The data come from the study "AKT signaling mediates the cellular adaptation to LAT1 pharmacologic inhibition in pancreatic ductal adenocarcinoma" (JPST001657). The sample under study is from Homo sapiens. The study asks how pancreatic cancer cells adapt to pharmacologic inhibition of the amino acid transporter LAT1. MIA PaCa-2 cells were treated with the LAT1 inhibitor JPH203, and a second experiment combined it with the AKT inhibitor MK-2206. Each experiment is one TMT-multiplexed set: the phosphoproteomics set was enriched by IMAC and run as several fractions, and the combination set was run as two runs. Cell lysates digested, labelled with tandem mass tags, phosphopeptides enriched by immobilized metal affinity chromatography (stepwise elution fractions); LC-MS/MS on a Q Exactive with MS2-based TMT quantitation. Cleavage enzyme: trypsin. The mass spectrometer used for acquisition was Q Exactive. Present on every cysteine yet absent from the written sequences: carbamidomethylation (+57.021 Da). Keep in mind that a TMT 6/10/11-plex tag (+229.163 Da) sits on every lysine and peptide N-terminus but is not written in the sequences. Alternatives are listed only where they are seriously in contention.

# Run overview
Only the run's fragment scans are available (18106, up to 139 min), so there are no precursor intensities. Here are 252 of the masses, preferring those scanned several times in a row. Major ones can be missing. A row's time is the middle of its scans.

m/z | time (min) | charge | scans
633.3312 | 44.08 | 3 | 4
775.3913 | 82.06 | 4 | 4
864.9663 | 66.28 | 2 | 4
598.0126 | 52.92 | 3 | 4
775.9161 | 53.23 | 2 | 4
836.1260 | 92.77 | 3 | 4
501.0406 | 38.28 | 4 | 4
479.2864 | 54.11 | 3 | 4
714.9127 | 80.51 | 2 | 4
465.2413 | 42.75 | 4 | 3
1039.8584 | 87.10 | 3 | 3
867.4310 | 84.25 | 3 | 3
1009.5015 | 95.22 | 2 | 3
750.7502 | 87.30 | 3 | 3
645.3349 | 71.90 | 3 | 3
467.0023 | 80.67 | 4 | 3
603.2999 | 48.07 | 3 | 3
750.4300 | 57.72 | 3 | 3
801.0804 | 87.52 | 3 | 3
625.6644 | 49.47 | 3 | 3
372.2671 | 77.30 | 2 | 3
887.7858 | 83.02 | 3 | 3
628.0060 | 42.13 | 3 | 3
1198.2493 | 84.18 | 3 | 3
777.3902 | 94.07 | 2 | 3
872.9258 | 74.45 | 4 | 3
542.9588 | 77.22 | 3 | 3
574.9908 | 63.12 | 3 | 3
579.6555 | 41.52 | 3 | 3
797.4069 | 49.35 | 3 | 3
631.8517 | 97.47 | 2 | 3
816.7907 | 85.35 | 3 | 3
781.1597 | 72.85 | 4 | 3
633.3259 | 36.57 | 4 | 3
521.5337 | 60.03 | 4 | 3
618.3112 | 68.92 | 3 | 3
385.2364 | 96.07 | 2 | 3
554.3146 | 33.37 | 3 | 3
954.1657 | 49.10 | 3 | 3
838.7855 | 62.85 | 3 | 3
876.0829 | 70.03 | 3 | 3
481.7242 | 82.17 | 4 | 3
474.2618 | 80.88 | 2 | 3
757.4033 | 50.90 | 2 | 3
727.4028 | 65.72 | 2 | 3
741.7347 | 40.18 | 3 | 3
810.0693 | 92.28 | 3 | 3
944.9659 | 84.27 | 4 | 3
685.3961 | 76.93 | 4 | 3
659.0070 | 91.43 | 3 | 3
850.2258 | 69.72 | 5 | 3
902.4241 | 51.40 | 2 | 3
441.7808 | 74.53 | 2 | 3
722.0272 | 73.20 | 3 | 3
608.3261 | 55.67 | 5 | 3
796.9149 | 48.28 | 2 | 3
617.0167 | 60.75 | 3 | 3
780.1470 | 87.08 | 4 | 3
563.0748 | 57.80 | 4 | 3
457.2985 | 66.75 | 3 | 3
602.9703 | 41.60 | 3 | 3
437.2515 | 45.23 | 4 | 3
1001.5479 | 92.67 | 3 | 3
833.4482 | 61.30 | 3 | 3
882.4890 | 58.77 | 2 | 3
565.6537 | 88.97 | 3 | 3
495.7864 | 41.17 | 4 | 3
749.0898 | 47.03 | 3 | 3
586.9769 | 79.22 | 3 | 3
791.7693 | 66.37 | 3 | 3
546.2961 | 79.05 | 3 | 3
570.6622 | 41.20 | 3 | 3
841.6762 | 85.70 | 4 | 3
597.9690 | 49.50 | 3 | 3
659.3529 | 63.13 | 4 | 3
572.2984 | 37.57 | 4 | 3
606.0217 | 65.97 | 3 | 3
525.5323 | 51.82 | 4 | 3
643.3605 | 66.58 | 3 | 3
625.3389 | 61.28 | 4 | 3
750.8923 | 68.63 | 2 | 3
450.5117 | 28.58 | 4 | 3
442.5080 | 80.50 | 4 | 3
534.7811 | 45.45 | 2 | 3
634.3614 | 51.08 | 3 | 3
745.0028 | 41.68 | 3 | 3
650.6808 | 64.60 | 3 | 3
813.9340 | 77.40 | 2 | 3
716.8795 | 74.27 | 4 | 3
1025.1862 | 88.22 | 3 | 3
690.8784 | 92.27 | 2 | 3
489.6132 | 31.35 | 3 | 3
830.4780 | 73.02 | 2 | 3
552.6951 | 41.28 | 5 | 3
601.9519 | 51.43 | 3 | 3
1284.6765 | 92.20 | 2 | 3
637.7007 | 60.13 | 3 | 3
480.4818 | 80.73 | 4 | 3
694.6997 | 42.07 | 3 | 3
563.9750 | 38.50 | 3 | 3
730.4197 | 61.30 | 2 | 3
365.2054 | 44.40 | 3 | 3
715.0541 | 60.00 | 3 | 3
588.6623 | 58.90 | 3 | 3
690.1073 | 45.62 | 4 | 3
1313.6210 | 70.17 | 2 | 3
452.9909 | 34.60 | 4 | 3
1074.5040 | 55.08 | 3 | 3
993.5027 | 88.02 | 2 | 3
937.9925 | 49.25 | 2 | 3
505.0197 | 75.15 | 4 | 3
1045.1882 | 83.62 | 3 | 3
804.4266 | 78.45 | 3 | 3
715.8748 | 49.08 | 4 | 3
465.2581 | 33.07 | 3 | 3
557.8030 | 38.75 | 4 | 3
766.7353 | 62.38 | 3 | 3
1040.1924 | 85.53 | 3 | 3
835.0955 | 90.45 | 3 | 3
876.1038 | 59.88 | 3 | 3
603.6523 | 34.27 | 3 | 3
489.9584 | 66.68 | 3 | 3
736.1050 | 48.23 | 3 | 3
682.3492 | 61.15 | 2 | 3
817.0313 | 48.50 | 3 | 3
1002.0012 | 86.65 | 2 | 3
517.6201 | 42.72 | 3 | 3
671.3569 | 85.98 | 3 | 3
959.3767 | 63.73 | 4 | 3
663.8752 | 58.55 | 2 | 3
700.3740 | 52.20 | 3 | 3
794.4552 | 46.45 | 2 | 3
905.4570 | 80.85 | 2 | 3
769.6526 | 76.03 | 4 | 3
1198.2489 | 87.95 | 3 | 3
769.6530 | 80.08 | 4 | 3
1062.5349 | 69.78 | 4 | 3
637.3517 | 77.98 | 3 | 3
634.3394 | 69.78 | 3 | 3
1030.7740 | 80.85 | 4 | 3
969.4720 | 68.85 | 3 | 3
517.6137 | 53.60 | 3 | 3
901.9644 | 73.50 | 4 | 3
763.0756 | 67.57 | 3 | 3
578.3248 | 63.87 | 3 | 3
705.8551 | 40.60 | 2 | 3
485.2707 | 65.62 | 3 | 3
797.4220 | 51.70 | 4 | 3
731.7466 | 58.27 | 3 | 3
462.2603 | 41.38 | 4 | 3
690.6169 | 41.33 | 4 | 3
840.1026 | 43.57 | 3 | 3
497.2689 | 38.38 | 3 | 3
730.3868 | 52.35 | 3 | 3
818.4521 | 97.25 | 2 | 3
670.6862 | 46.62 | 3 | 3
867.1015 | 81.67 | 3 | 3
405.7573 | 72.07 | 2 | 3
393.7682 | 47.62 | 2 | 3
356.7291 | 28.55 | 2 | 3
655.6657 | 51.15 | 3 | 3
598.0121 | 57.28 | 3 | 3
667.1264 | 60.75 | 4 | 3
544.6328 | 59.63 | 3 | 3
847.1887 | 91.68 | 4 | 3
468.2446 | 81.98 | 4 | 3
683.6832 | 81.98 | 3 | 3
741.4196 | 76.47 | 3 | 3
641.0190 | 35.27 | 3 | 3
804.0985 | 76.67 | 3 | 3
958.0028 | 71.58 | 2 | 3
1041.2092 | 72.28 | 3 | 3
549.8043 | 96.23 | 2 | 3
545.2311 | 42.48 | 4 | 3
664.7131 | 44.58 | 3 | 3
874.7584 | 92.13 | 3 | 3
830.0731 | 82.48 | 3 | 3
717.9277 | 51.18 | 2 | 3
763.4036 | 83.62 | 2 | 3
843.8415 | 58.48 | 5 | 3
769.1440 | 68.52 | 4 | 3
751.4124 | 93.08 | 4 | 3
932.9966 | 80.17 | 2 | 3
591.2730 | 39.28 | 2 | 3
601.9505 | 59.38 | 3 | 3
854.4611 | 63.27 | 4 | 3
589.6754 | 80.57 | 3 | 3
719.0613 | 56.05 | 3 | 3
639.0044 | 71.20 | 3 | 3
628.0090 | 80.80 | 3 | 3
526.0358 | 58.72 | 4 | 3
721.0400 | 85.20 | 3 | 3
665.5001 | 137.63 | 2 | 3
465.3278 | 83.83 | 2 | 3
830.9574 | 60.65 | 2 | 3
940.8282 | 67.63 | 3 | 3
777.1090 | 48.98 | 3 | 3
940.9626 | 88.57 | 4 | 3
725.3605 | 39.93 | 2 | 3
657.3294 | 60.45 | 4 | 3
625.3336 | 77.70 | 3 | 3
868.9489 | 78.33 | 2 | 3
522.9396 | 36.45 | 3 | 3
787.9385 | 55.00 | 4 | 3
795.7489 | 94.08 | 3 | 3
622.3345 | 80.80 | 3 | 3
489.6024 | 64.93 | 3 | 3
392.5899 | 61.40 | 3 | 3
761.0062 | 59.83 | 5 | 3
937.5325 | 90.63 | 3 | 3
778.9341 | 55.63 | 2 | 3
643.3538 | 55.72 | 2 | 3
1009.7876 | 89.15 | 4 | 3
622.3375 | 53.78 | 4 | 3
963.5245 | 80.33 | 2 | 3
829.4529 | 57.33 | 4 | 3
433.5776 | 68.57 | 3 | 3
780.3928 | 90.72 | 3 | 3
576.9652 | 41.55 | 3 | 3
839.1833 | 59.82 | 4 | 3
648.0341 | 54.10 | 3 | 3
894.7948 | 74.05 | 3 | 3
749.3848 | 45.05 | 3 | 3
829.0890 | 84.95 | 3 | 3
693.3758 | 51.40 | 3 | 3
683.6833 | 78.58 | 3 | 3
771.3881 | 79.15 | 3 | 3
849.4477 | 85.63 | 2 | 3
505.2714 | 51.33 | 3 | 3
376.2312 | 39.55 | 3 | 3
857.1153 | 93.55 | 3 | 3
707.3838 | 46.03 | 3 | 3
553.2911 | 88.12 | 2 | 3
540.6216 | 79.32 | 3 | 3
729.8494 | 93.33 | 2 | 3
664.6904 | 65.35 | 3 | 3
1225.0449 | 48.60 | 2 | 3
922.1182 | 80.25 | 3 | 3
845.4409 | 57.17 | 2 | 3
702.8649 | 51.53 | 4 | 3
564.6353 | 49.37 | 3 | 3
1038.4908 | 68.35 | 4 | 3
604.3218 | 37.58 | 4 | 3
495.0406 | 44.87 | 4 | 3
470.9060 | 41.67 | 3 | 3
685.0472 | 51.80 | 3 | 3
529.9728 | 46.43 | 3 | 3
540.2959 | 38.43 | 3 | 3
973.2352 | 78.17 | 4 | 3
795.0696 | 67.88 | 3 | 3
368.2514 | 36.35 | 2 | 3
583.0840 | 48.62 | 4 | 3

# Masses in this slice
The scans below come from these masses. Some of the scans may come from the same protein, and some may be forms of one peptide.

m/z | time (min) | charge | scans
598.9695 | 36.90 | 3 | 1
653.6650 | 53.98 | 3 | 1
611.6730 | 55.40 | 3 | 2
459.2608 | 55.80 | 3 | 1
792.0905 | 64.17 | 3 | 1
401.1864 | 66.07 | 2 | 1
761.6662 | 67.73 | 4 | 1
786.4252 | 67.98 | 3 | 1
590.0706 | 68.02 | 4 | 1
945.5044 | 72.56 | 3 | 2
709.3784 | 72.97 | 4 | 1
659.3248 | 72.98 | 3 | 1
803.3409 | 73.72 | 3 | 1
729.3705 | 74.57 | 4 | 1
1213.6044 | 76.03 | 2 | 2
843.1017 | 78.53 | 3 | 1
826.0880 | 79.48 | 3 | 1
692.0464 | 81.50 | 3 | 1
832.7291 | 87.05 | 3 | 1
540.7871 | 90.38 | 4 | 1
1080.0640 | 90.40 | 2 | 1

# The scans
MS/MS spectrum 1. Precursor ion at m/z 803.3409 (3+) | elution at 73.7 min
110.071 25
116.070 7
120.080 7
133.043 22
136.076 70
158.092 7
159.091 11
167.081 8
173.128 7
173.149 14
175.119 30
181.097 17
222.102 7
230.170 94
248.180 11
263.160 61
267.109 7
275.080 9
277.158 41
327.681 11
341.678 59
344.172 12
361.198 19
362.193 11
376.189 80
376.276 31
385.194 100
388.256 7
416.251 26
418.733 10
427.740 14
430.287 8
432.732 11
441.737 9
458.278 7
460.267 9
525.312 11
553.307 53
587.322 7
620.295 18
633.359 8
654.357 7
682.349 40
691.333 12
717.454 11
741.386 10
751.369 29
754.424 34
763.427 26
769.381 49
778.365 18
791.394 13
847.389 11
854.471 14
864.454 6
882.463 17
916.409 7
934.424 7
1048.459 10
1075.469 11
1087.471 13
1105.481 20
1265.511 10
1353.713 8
Peptide call: WHESIYCGGGSS[+79.9663]SACVWR (80%) / WHESIYCGGGS[+79.9663]SSACVWR (15%)
The site of the modification is ambiguous.
Ions assigned for the leading candidate: Imm-H at 110.071, Imm-C(cam) at 133.043, Imm-Y at 136.076, y1-NH3 at 158.092, Imm-W at 159.091, y1 at 175.119, tag ion at 230.170, internal HE at 267.109, internal CGG at 275.080, b2 2+ at 277.158, b3 2+ at 341.678, y2-NH3 at 344.172, y2 at 361.198, b4-H2O 2+ at 376.189, b4 2+ at 385.194, a1 at 388.256, b1 at 416.251, b5-H2O 2+ at 432.732, b5 2+ at 441.737, y3 at 460.267, a2 at 525.312, b2 at 553.307, y4 at 620.295, a3 at 654.357, b3 at 682.349, y5 at 691.333, a4 at 741.386, b4-H2O at 751.369, b4 at 769.381, y6 at 778.365, y7-H3PO4 at 847.389, a5 at 854.471, b5-H2O at 864.454, b5 at 882.463, y8-H3PO4 at 934.424, y10-H3PO4 at 1048.459, y11-H3PO4 at 1105.481, y12-H3PO4 at 1265.511

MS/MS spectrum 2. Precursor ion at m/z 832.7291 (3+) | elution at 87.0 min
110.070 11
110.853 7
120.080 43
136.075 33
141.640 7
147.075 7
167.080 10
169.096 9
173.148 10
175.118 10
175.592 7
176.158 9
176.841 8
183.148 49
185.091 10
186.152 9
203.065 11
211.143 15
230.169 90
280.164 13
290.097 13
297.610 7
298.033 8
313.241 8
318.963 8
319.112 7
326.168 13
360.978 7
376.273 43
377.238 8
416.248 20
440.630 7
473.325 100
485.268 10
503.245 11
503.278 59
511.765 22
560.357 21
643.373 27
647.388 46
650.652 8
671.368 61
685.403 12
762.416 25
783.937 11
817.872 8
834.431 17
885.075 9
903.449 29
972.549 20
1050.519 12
Peptide call: WSPAYS[+79.9663]FSSDSPLDSSPK (50%) / WSPAYSFSSDS[+79.9663]PLDSSPK (35%) / WSPAYSFSS[+79.9663]DSPLDSSPK (10%) / WSPAYSFS[+79.9663]SDSPLDSSPK (10%)
The site of the modification is ambiguous.
Ions assigned for the leading candidate: Imm-F at 120.080, Imm-Y at 136.075, internal SP-H2O at 167.080, internal PA at 169.096, internal PL-CO at 183.148, internal SP at 185.091, internal SD at 203.065, internal PL at 211.143, tag ion at 230.169, internal SSD at 290.097, internal PLD at 326.168, y1 at 376.273, b1 at 416.248, y2 at 473.325, b2-H2O at 485.268, b2 at 503.278, y3 at 560.357, a4 at 643.373, y4 at 647.388, b4 at 671.368, y5 at 762.416, b5 at 834.431, b6-H3PO4 at 903.449, y7 at 972.549, b7-H3PO4 at 1050.519

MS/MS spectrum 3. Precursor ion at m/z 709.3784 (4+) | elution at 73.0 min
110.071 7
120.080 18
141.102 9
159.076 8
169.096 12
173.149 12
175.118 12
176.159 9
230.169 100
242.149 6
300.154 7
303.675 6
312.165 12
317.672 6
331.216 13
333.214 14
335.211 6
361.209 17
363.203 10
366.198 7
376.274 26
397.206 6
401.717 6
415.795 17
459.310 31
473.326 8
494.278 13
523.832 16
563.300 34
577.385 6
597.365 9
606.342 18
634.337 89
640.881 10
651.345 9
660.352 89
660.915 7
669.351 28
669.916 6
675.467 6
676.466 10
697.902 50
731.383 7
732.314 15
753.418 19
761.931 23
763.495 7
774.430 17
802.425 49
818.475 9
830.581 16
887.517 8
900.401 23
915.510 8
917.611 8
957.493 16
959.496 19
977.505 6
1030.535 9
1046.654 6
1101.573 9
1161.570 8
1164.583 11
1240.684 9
Peptide call: TYS[+79.9663]APAIN[+0.9840]AIQGGSFESPKK (90%)
Ions assigned: Imm-F at 120.080, internal AP-CO at 141.102, internal AP at 169.096, tag ion at 230.169, internal IQ at 242.149, internal AIN[+0.9840] at 300.154, b1 at 331.216, y1 at 376.274, internal PAIN[+0.9840] at 397.206, y3 2+ at 415.795, y4 2+ at 459.310, b2 at 494.278, y5 2+ at 523.832, b3-H3PO4 at 563.300, y6 2+ at 597.365, b4-H3PO4 at 634.337, y7 2+ at 640.881, y9 2+ at 697.902, b5-H3PO4 at 731.383, b4 at 732.314, y10-NH3 2+ at 753.418, y10 2+ at 761.931, b6-H3PO4 at 802.425, y11 2+ at 818.475, y3 at 830.581, b6 at 900.401, b7-H3PO4 at 915.510, y4 at 917.611, b8-H3PO4 at 1030.535, y5 at 1046.654, b9-H3PO4 at 1101.573

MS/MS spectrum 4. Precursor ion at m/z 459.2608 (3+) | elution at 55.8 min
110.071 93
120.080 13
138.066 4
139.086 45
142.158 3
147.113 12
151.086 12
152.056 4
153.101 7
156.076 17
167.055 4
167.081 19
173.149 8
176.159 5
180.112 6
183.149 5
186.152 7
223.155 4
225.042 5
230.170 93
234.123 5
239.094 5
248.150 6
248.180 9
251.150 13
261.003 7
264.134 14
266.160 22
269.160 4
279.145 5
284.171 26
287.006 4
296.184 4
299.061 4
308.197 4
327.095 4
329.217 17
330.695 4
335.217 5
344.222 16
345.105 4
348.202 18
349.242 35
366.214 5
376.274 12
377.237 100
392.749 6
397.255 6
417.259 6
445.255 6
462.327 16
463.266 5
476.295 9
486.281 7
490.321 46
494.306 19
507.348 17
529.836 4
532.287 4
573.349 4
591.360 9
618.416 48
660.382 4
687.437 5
Peptide call: FLTEIS[+79.9663]K (30%)
Ions assigned: Imm-F at 120.080, y2-H3PO4 2+ at 223.155, tag ion at 230.170, y4-H3PO4 2+ at 344.222, a1 at 349.242, y1 at 376.274, b1 at 377.237, a2 at 462.327, b2 at 490.321, b3-H2O at 573.349, b3 at 591.360, y4-H3PO4 at 687.437

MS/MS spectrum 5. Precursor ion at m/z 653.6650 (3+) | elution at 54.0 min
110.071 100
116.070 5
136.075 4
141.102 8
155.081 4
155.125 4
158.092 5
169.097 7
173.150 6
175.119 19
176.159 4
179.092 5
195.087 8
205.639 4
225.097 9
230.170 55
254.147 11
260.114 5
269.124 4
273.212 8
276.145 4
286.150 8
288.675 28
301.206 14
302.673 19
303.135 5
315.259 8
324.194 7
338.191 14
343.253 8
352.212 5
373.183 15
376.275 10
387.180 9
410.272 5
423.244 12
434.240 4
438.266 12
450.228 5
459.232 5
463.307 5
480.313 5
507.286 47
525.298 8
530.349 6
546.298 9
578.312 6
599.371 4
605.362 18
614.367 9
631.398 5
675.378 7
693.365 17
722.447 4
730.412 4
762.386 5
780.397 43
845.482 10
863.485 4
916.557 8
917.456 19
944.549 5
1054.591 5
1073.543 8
Peptide call: AHS[+79.9663]PALGVHSFSGVQR (99%)
Ions assigned: Imm-H at 110.071, internal PA-CO at 141.102, y1-NH3 at 158.092, internal PA at 169.097, y1 at 175.119, internal HS at 225.097, tag ion at 230.170, b3-H3PO4 2+ at 254.147, a1 at 273.212, y2-NH3 at 286.150, b1 at 301.206, b4-H3PO4 2+ at 302.673, b3 2+ at 303.135, b5-H3PO4 2+ at 338.191, b5 2+ at 387.180, a2 at 410.272, b7-H3PO4 2+ at 423.244, b2 at 438.266, y8-H2O 2+ at 450.228, y8 2+ at 459.232, b3-H3PO4 at 507.286, y5 at 546.298, b5-H3PO4 at 675.378, y6 at 693.365, y7-H2O at 762.386, y7 at 780.397, b7-H3PO4 at 845.482, y8 at 917.456, b8-H3PO4 at 944.549, y10 at 1073.543

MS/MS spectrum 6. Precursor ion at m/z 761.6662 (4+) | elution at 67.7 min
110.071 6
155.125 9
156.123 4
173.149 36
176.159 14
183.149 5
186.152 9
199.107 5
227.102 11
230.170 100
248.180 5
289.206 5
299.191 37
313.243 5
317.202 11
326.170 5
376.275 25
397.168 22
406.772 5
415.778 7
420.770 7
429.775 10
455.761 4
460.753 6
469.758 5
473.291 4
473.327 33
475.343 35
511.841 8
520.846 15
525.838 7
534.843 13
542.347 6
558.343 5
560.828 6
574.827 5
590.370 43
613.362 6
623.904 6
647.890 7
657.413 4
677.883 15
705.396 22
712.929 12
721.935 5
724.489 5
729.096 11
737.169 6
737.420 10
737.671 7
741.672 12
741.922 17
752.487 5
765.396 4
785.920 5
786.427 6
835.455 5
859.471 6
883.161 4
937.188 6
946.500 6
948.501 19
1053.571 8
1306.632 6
Peptide call: S[+79.9663]PSKPLPEVTDEYKNDVK as its M+1 isotope (70%) / SPSKPLPEVTDEY[+79.9663]KN[+0.9840]DVK (15%)
Ions assigned for the leading candidate: tag ion at 230.170, internal PEV at 326.170, y1 at 376.275, b1 at 397.168, b4-H3PO4 2+ at 420.770, b4-H2O 2+ at 460.753, b4 2+ at 469.758, y2 at 475.343, b6-H3PO4 2+ at 525.838, internal PSK at 542.347, b6 2+ at 574.827, y3 at 590.370, internal PSKPL at 752.487, internal DEYK at 765.396

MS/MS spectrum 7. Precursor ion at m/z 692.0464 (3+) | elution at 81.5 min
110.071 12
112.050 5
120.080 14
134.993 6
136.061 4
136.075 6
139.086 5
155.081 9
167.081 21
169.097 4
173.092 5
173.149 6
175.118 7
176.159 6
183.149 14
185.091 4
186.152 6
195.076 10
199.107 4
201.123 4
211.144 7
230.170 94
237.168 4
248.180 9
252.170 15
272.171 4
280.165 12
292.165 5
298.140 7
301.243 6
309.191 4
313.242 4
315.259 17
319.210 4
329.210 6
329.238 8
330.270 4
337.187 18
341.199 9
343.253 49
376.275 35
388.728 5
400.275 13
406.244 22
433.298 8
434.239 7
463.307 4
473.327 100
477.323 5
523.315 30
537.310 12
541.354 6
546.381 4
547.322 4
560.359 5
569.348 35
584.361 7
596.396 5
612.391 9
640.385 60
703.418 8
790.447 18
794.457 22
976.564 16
Peptide call: LPEAPGLS[+79.9663]PLSTEPK (99%)
Ions assigned: internal PG at 155.081, internal AP at 169.097, internal PL-CO at 183.149, internal LS at 201.123, internal PL at 211.144, tag ion at 230.170, y2 2+ at 237.168, internal PEA at 298.140, a1 at 315.259, b1 at 343.253, y1 at 376.275, y2 at 473.327, a3 at 541.354, b3 at 569.348, y3-H2O at 584.361, a4 at 612.391, b4 at 640.385, y4 at 703.418, y5 at 790.447, b6 at 794.457, b8-H3PO4 at 976.564

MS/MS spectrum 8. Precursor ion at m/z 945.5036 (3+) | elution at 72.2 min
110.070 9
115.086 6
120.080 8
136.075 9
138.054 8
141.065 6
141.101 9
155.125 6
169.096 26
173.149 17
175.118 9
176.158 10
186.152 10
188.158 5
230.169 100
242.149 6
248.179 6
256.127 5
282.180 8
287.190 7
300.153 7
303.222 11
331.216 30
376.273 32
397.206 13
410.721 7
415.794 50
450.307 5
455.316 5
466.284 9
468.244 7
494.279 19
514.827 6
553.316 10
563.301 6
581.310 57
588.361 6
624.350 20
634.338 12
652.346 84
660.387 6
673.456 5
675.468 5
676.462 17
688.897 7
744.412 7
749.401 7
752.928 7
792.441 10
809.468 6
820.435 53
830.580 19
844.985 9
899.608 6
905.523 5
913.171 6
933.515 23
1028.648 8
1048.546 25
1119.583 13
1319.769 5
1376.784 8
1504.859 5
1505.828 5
Peptide call: TYSAPAIN[+0.9840]AIQGGS[+79.9663]FESPKK (50%) / TYSAPAINAIQGGSFES[+79.9663]PKK as its M+1 isotope (40%)
Ions assigned for the leading candidate: Imm-F at 120.080, Imm-Y at 136.075, internal AP-CO at 141.101, internal AP at 169.096, tag ion at 230.169, internal IQ at 242.149, internal SAP at 256.127, internal PAI at 282.180, internal AIN[+0.9840] at 300.153, a1 at 303.222, b1 at 331.216, y1 at 376.273, internal PAIN[+0.9840] at 397.206, y3 2+ at 415.794, y4-H2O 2+ at 450.307, internal PK at 455.316, a2 at 466.284, internal PAIN[+0.9840]A at 468.244, b2 at 494.279, y5-H2O 2+ at 514.827, a3 at 553.316, b3-H2O at 563.301, b3 at 581.310, y6-H2O 2+ at 588.361, a4 at 624.350, b4-H2O at 634.338, b4 at 652.346, y8-H3PO4 2+ at 660.387, y9-H3PO4 2+ at 688.897, b5 at 749.401, y10-H3PO4 2+ at 752.928, a6 at 792.441, y11-H3PO4 2+ at 809.468, b6 at 820.435, y3 at 830.580, y12-H3PO4 2+ at 844.985, y4-H2O at 899.608, a7 at 905.523, b7 at 933.515, y5-H2O at 1028.648, b8 at 1048.546, b9 at 1119.583, y8-H3PO4 at 1319.769, y9-H3PO4 at 1376.784

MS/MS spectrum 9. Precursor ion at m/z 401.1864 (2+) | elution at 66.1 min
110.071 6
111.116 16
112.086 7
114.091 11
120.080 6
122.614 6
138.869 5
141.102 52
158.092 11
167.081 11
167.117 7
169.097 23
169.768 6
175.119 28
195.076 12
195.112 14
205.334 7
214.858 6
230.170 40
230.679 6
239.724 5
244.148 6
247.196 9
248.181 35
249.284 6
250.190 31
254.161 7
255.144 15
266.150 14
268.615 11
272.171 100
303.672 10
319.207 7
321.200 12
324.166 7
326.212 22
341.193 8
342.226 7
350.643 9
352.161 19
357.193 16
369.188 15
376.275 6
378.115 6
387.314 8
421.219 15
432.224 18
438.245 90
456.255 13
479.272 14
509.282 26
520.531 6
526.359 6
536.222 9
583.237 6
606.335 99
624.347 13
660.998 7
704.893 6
Peptide call: unknown

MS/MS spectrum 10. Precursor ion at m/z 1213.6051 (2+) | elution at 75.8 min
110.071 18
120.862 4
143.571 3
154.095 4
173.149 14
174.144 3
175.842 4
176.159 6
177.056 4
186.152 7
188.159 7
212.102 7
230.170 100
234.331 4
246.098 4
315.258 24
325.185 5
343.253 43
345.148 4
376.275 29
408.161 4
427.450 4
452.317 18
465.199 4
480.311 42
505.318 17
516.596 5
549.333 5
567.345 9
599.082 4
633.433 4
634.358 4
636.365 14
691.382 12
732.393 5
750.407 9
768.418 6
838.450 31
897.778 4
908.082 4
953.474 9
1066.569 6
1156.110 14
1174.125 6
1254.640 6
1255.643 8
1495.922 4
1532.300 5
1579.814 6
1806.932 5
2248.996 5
Peptide call: LHSS[+79.9663]NPNLSTLDFGEEK (70%) / LHSSNPNLS[+79.9663]TLDFGEEK (15%) / LHSSNPNLST[+79.9663]LDFGEEK (10%)
The site of the modification is ambiguous.
Ions assigned for the leading candidate: Imm-H at 110.071, internal NP at 212.102, tag ion at 230.170, a1 at 315.258, internal PNL at 325.185, b1 at 343.253, y1 at 376.275, a2 at 452.317, b2 at 480.311, y2 at 505.318, b3-H2O at 549.333, b3 at 567.345, y3 at 634.358, b4-H3PO4 at 636.365, y4 at 691.382, b5-H3PO4 at 750.407, y5 at 838.450, y6 at 953.474, y7 at 1066.569, y9 at 1254.640, y9 isotope at 1255.643

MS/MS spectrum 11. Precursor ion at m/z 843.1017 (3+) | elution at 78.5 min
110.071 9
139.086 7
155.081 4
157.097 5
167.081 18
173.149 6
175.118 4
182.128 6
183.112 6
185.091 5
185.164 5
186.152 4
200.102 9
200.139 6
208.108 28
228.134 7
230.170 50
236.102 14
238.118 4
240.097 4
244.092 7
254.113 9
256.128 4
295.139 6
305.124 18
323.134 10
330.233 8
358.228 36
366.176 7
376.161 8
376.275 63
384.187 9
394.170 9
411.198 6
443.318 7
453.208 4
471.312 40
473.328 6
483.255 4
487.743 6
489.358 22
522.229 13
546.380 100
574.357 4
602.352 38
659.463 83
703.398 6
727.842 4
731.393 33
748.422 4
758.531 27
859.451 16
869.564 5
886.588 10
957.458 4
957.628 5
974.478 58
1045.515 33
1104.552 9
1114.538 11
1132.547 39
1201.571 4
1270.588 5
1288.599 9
Peptide call: QLMEQDASSS[+79.9663]PSAQVIGLK (80%) / QLMEQDASSSPS[+79.9663]AQVIGLK (10%) / QLMEQDASS[+79.9663]SPSAQVIGLK (5%)
The site of the modification is ambiguous.
Ions assigned for the leading candidate: internal PS-CO at 157.097, internal PS-H2O at 167.081, internal PS at 185.091, internal AQ at 200.102, internal QV-CO at 200.139, internal QV at 228.134, tag ion at 230.170, internal PSA-H2O at 238.118, internal QD at 244.092, internal PSA at 256.128, y4 2+ at 330.233, b1 at 358.228, y1 at 376.275, internal PSAQ at 384.187, a2 at 443.318, b2 at 471.312, internal PSAQV at 483.255, y2 at 489.358, y3 at 546.380, a3 at 574.357, b3 at 602.352, y4 at 659.463, a4 at 703.398, b4 at 731.393, y5 at 758.531, b5 at 859.451, y6-NH3 at 869.564, y6 at 886.588, b6-NH3 at 957.458, y7 at 957.628, b6 at 974.478, b7 at 1045.515, a8 at 1104.552, b8-H2O at 1114.538, b8 at 1132.547, b9-H2O at 1201.571, b10-H3PO4 at 1288.599

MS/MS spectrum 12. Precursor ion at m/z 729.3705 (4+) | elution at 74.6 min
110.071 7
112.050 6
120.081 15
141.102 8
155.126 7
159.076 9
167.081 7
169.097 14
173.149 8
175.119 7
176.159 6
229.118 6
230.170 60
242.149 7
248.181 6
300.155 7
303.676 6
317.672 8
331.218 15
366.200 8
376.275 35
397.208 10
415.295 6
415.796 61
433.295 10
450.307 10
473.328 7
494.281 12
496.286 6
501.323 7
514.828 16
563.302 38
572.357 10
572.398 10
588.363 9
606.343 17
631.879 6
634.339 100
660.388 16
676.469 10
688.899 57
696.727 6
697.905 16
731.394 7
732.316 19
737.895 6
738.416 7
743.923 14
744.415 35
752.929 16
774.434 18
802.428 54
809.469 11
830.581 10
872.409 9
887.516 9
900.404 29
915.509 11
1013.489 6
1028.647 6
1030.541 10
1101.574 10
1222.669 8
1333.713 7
Peptide call: TYS[+79.9663]APAINAIQGGSFES[+79.9663]PKK as its M+1 isotope (98%)
Ions assigned: Imm-F at 120.081, internal AP-CO at 141.102, internal AP at 169.097, tag ion at 230.170, internal IQ at 242.149, b1 at 331.218, y1 at 376.275, y3 2+ at 415.796, y4-H3PO4 2+ at 450.307, b2 at 494.281, y5-H3PO4 2+ at 514.828, b3-H3PO4 at 563.302, y6-H3PO4 2+ at 588.363, y7-H3PO4 2+ at 631.879, y13 3+ at 634.339, y8-H3PO4 2+ at 660.388, y9-H3PO4 2+ at 688.899, b5-H3PO4 at 731.394, b4 at 732.316, y9 2+ at 737.895, y10-H3PO4 2+ at 752.929, b6-H3PO4 at 802.428, y11-H3PO4 2+ at 809.469, y3 at 830.581, a6 at 872.409, b6 at 900.404, b7-H3PO4 at 915.509, b7 at 1013.489, y5-H3PO4 at 1028.647

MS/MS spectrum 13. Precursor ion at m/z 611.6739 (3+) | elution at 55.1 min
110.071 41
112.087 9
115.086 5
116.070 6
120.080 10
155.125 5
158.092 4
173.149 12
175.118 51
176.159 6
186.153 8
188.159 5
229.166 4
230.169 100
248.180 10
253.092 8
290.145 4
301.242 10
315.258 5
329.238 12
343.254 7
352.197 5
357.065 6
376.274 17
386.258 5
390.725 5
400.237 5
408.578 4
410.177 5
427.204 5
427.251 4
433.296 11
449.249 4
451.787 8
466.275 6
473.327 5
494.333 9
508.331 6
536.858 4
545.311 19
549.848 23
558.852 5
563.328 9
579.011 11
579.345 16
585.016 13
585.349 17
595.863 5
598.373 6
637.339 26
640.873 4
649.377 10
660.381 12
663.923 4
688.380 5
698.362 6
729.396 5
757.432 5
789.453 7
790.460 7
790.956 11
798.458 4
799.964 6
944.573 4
Peptide call: VTDKLT[+79.9663]PIHDR (99%)
Ions assigned: Imm-H at 110.071, Imm-R-NH3 at 112.087, y1-NH3 at 158.092, y1 at 175.118, tag ion at 230.169, y2 at 290.145, a1 at 301.242, b1 at 329.238, y3-NH3 at 410.177, y3 at 427.204, b4 2+ at 451.787, b5 2+ at 508.331, b3 at 545.311, b6-H3PO4 2+ at 549.848, p-H3PO4 3+ at 579.011, p-H3PO4 3+ isotope at 579.345, y8-H3PO4 2+ at 595.863, b7-H3PO4 2+ at 598.373, y5 at 637.339

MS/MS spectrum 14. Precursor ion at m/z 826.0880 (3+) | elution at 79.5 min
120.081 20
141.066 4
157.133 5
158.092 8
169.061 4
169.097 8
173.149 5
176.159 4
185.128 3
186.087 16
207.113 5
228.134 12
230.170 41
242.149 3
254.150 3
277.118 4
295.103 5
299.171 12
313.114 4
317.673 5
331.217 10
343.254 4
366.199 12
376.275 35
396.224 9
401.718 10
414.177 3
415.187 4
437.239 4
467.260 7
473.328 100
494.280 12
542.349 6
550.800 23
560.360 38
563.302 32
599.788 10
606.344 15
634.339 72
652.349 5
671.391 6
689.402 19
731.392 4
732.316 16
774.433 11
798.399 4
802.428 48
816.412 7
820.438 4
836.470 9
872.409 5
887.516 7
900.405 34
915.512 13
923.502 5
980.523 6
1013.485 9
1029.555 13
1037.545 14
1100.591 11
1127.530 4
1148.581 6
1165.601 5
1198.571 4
Relative to scan 3, the neutral mass is about 358.24 Da lighter. Shared peaks include that scan's b1, b2, b4, b6 and y1.
Peptide call: TYS[+79.9663]APAINAIQGGSFESPK (99%)
Ions assigned: Imm-F at 120.081, internal AI-CO at 157.133, internal NA-CO at 158.092, internal AP at 169.097, internal AI at 185.128, internal NA at 186.087, internal IN at 228.134, tag ion at 230.170, internal IQ at 242.149, internal FE at 277.118, internal AIN at 299.171, b1 at 331.217, y1 at 376.275, internal PAIN at 396.224, internal PAINA at 467.260, y2 at 473.328, b2 at 494.280, y3-H2O at 542.349, y3 at 560.360, b3-H3PO4 at 563.302, b4-H3PO4 at 634.339, y4-H2O at 671.391, y4 at 689.402, b5-H3PO4 at 731.392, b4 at 732.316, b6-H3PO4 at 802.428, y5 at 836.470, a6 at 872.409, b6 at 900.405, b7-H3PO4 at 915.512, y6 at 923.502, y7 at 980.523, b7 at 1013.485, b8-H3PO4 at 1029.555, y8 at 1037.545, b9-H3PO4 at 1100.591, b8 at 1127.530, y9-NH3 at 1148.581, y9 at 1165.601, b9 at 1198.571

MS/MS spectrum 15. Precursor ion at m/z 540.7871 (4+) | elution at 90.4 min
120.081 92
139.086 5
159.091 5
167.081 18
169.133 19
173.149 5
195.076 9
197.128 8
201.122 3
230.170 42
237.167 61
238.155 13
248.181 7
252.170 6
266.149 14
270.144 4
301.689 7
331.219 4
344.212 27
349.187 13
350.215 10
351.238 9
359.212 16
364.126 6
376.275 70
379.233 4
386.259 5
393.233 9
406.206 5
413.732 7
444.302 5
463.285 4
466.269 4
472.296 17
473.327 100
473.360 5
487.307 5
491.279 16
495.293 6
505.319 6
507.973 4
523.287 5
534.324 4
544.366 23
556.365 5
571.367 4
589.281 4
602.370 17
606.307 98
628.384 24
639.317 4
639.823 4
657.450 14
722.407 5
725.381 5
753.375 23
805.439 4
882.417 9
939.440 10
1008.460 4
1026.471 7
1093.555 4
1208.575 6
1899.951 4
Peptide call: NFDFEGSLS[+79.9663]PVIAPK as its M+1 isotope (95%)
Ions assigned: Imm-F at 120.081, internal PV-CO at 169.133, internal PV at 197.128, internal SL at 201.122, tag ion at 230.170, y2 2+ at 237.167, b1 at 344.212, internal S[+79.9663]PV at 364.126, y1 at 376.275, a2 at 463.285, y2 at 473.327, b2 at 491.279, y3 at 544.366, b3-NH3 at 589.281, b3 at 606.307, y4 at 657.450, a4 at 725.381, b4 at 753.375, b5 at 882.417, b6 at 939.440, b7-H2O at 1008.460, b7 at 1026.471, b9-H3PO4 at 1208.575

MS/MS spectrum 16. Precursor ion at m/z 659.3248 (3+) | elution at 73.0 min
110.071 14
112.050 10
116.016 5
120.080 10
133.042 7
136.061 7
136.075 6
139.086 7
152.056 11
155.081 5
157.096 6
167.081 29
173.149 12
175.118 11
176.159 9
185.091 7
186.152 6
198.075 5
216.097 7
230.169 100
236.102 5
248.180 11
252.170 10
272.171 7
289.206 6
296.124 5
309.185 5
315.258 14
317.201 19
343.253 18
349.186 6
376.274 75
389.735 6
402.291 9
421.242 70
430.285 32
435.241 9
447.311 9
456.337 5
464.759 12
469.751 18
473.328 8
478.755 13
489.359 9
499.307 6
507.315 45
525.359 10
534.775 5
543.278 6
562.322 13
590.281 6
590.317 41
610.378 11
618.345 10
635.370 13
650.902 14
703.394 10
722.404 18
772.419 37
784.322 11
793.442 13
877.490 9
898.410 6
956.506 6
Peptide call: SLCLS[+79.9663]PSEASQMK (98%)
Ions assigned: Imm-C(cam) at 133.042, tag ion at 230.169, a1 at 289.206, b1 at 317.201, y1 at 376.274, a2 at 402.291, b2 at 430.285, y2 at 507.315, a3 at 562.322, b3 at 590.317, y3-NH3 at 618.345, y3 at 635.370, b4 at 703.394, y4 at 722.404, b5-H3PO4 at 772.419, y5 at 793.442, b7-H3PO4 at 956.506

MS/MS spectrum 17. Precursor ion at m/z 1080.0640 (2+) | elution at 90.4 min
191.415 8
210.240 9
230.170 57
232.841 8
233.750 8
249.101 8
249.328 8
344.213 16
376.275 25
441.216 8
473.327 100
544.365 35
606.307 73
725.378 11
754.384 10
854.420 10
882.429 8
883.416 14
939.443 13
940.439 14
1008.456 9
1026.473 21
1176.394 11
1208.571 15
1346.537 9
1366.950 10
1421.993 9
Peptide call: NFDFEGSLS[+79.9663]PVIAPK (98%)
Ions assigned: tag ion at 230.170, b1 at 344.213, y1 at 376.275, y2 at 473.327, y3 at 544.365, b3 at 606.307, b6 at 939.443, b6 isotope at 940.439, b7-H2O at 1008.456, b7 at 1026.473, b9-H3PO4 at 1208.571

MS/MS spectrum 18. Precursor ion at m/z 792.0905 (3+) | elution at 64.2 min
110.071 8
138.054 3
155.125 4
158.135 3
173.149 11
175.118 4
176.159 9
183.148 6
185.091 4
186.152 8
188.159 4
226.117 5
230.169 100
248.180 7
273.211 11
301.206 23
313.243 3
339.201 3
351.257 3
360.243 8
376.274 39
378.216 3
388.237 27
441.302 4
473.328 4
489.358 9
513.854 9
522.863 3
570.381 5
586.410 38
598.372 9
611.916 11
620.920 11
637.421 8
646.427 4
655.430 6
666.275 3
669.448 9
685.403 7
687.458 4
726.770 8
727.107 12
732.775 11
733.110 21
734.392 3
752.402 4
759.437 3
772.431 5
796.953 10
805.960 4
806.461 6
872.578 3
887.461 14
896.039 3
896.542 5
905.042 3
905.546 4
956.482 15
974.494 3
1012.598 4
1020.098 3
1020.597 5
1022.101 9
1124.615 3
Peptide call: ASPLSSDS[+79.9663]PVKT[+79.9663]PIK (95%)
Ions assigned: tag ion at 230.169, a1 at 273.211, b1 at 301.206, a2 at 360.243, y1 at 376.274, b2 at 388.237, y2 at 489.358, y5-H3PO4 2+ at 513.854, a4 at 570.381, y3 at 586.410, b4 at 598.372, y7-H3PO4 2+ at 611.916, y4-H3PO4 at 669.448, b5 at 685.403, p-H3PO4 3+ at 759.437, b6 at 772.431, b7 at 887.461, b8-H3PO4 at 956.482

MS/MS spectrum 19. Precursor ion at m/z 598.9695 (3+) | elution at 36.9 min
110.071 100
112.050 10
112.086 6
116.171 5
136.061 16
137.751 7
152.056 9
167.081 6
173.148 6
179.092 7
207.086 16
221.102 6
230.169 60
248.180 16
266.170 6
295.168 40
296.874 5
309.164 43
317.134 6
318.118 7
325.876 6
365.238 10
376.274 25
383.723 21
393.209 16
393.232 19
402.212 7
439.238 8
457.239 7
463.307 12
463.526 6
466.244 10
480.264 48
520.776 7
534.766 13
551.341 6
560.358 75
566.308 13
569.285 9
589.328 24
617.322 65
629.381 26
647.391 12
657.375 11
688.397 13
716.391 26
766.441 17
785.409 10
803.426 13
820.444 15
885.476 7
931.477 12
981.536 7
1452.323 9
Peptide call: YSHVSQHS[+79.9663]PSK (99%)
Ions assigned: Imm-H at 110.071, tag ion at 230.169, b3 2+ at 309.164, a1 at 365.238, y1 at 376.274, y5-H3PO4 2+ at 383.723, b5-H2O 2+ at 393.209, b1 at 393.232, b5 2+ at 402.212, b6-H2O 2+ at 457.239, y2 at 463.307, b6 2+ at 466.244, b2 at 480.264, b7 2+ at 534.766, y3 at 560.358, p-H3PO4 3+ at 566.308, b8-H3PO4 2+ at 569.285, a3 at 589.328, b3 at 617.322, y4-H3PO4 at 629.381, a4 at 688.397, b4 at 716.391, y5-H3PO4 at 766.441, b5-H2O at 785.409, b5 at 803.426, b6 at 931.477, y7-H3PO4 at 981.536

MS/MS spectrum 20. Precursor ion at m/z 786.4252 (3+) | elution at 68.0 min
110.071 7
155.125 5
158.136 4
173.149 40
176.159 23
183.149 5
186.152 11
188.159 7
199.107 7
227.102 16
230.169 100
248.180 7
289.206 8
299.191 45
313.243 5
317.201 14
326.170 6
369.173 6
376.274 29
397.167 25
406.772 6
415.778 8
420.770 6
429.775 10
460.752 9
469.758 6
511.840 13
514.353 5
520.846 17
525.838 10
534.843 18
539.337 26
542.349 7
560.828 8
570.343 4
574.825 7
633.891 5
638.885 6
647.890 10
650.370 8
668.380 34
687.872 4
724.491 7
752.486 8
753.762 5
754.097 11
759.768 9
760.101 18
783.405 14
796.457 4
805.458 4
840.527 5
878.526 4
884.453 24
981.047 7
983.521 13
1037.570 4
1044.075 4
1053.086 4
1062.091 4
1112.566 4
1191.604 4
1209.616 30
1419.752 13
Peptide call: S[+79.9663]PSKPLPEVTDEYK (98%)
Ions assigned: tag ion at 230.169, internal PEV at 326.170, a1 at 369.173, y1 at 376.274, b1 at 397.167, b4-H3PO4 2+ at 420.770, b4-H2O 2+ at 460.752, b4 2+ at 469.758, b6-H3PO4 2+ at 525.838, y2 at 539.337, internal PSK at 542.349, b6 2+ at 574.825, b8-H3PO4 2+ at 638.885, y3-H2O at 650.370, y3 at 668.380, b8 2+ at 687.872, internal PSKPL at 752.486, p-H3PO4 3+ at 753.762, p-H3PO4 3+ isotope at 754.097, y4 at 783.405, b11-H3PO4 2+ at 796.457, b4-H3PO4 at 840.527, y5 at 884.453, y13 2+ at 981.047, y6 at 983.521, y7 at 1112.566, y8-H2O at 1191.604, y8 at 1209.616, y10 at 1419.752

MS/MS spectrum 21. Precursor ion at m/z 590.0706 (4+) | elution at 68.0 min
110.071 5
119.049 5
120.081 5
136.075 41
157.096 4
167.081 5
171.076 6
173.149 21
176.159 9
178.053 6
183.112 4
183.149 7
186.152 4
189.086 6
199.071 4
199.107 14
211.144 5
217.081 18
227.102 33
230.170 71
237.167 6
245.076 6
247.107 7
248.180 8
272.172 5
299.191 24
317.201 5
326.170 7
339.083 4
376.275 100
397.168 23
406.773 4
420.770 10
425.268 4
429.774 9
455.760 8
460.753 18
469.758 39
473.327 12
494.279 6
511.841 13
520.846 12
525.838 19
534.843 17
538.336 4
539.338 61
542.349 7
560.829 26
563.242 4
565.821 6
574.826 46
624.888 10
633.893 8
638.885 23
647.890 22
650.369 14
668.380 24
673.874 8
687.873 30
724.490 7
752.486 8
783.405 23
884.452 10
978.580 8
Same neutral mass as scan 20, in a different charge state and at about the same time. Shared peaks include that scan's b4 2+, b6 2+, b8 2+, y1, y2, y3, y4 and y5.
Peptide call: S[+79.9663]PSKPLPEVTDEYK (98%)
Ions assigned: Imm-Y at 136.075, internal PL-CO at 183.149, internal TD-CO at 189.086, internal TD-H2O at 199.071, internal PE-CO at 199.107, internal PL at 211.144, internal TD at 217.081, internal PE at 227.102, tag ion at 230.170, internal DE at 245.076, internal PEV at 326.170, y1 at 376.275, b1 at 397.168, b4-H3PO4 2+ at 420.770, b4-H2O 2+ at 460.753, b4 2+ at 469.758, b6-H3PO4 2+ at 525.838, y2 at 539.338, internal PSK at 542.349, b3-H2O at 563.242, b6-H2O 2+ at 565.821, b6 2+ at 574.826, b8-H3PO4 2+ at 638.885, y3-H2O at 650.369, y3 at 668.380, b8 2+ at 687.873, internal PSKPL at 752.486, y4 at 783.405, y5 at 884.452

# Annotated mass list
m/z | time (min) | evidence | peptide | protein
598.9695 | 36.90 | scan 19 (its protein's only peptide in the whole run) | YSHVSQHS[+79.9663]PSK | PDCD11 (rests on one peptide)
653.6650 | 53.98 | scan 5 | AHS[+79.9663]PALGVHSFSGVQR | ANAPC1
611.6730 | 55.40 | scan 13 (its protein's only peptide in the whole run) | VTDKLT[+79.9663]PIHDR | PSMB6 (rests on one peptide)
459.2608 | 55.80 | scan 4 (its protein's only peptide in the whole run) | FLTEIS[+79.9663]K (only a guess) | SERPINB13, if the peptide is right (rests on one peptide)
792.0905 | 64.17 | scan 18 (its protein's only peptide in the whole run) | ASPLSSDS[+79.9663]PVKT[+79.9663]PIK | C2CD2 (rests on one peptide)
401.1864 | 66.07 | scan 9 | unknown | -
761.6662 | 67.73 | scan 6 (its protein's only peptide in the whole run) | S[+79.9663]PSKPLPEVTDEYKNDVK as its M+1 isotope (modification uncertain) | SSB (rests on one peptide)
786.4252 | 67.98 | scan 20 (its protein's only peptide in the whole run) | S[+79.9663]PSKPLPEVTDEYK | SSB (rests on one peptide)
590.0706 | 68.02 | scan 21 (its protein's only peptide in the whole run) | S[+79.9663]PSKPLPEVTDEYK | SSB (rests on one peptide)
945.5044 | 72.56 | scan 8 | TYSAPAIN[+0.9840]AIQGGS[+79.9663]FESPKK (modification uncertain) | OSBPL3
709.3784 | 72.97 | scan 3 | TYS[+79.9663]APAIN[+0.9840]AIQGGSFESPKK | OSBPL3
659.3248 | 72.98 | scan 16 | SLCLS[+79.9663]PSEASQMK | ANAPC1
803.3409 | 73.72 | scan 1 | WHESIYCGGGSS[+79.9663]SACVWR (site uncertain) | OSBPL3
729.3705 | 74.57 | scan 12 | TYS[+79.9663]APAINAIQGGSFES[+79.9663]PKK as its M+1 isotope | OSBPL3
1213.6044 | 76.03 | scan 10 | LHSS[+79.9663]NPNLSTLDFGEEK (site uncertain) | OSBPL3
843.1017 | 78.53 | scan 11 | QLMEQDASSS[+79.9663]PSAQVIGLK (site uncertain) | OSBPL3
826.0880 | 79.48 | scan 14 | TYS[+79.9663]APAINAIQGGSFESPK | OSBPL3
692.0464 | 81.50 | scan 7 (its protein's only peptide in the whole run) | LPEAPGLS[+79.9663]PLSTEPK | REV3L (rests on one peptide)
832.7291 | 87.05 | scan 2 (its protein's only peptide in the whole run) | WSPAYS[+79.9663]FSSDSPLDSSPK (site uncertain) | DAGLB (rests on one peptide)
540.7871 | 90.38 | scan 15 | NFDFEGSLS[+79.9663]PVIAPK as its M+1 isotope | ANAPC1
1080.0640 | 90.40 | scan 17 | NFDFEGSLS[+79.9663]PVIAPK | ANAPC1

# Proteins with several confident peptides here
- Scans 1, 3, 8, 10, 11, 12 and 14: 5 peptides of Oxysterol-binding protein-related protein 3 (OSBPL3, Q9H4L5). These scans cover residues 249-268, 301-317, 363-381 and 754-771 of its 887 residues.
- Scans 5, 15, 16 and 17: 3 peptides of Anaphase-promoting complex subunit 1 (ANAPC1, Q9H1A4). These scans cover residues 353-368, 680-694 and 727-739 of its 1944 residues.
- Scans 6, 20 and 21: 2 peptides of Lupus La protein (SSB, P05455). These scans cover residues 92-109 of its 408 residues.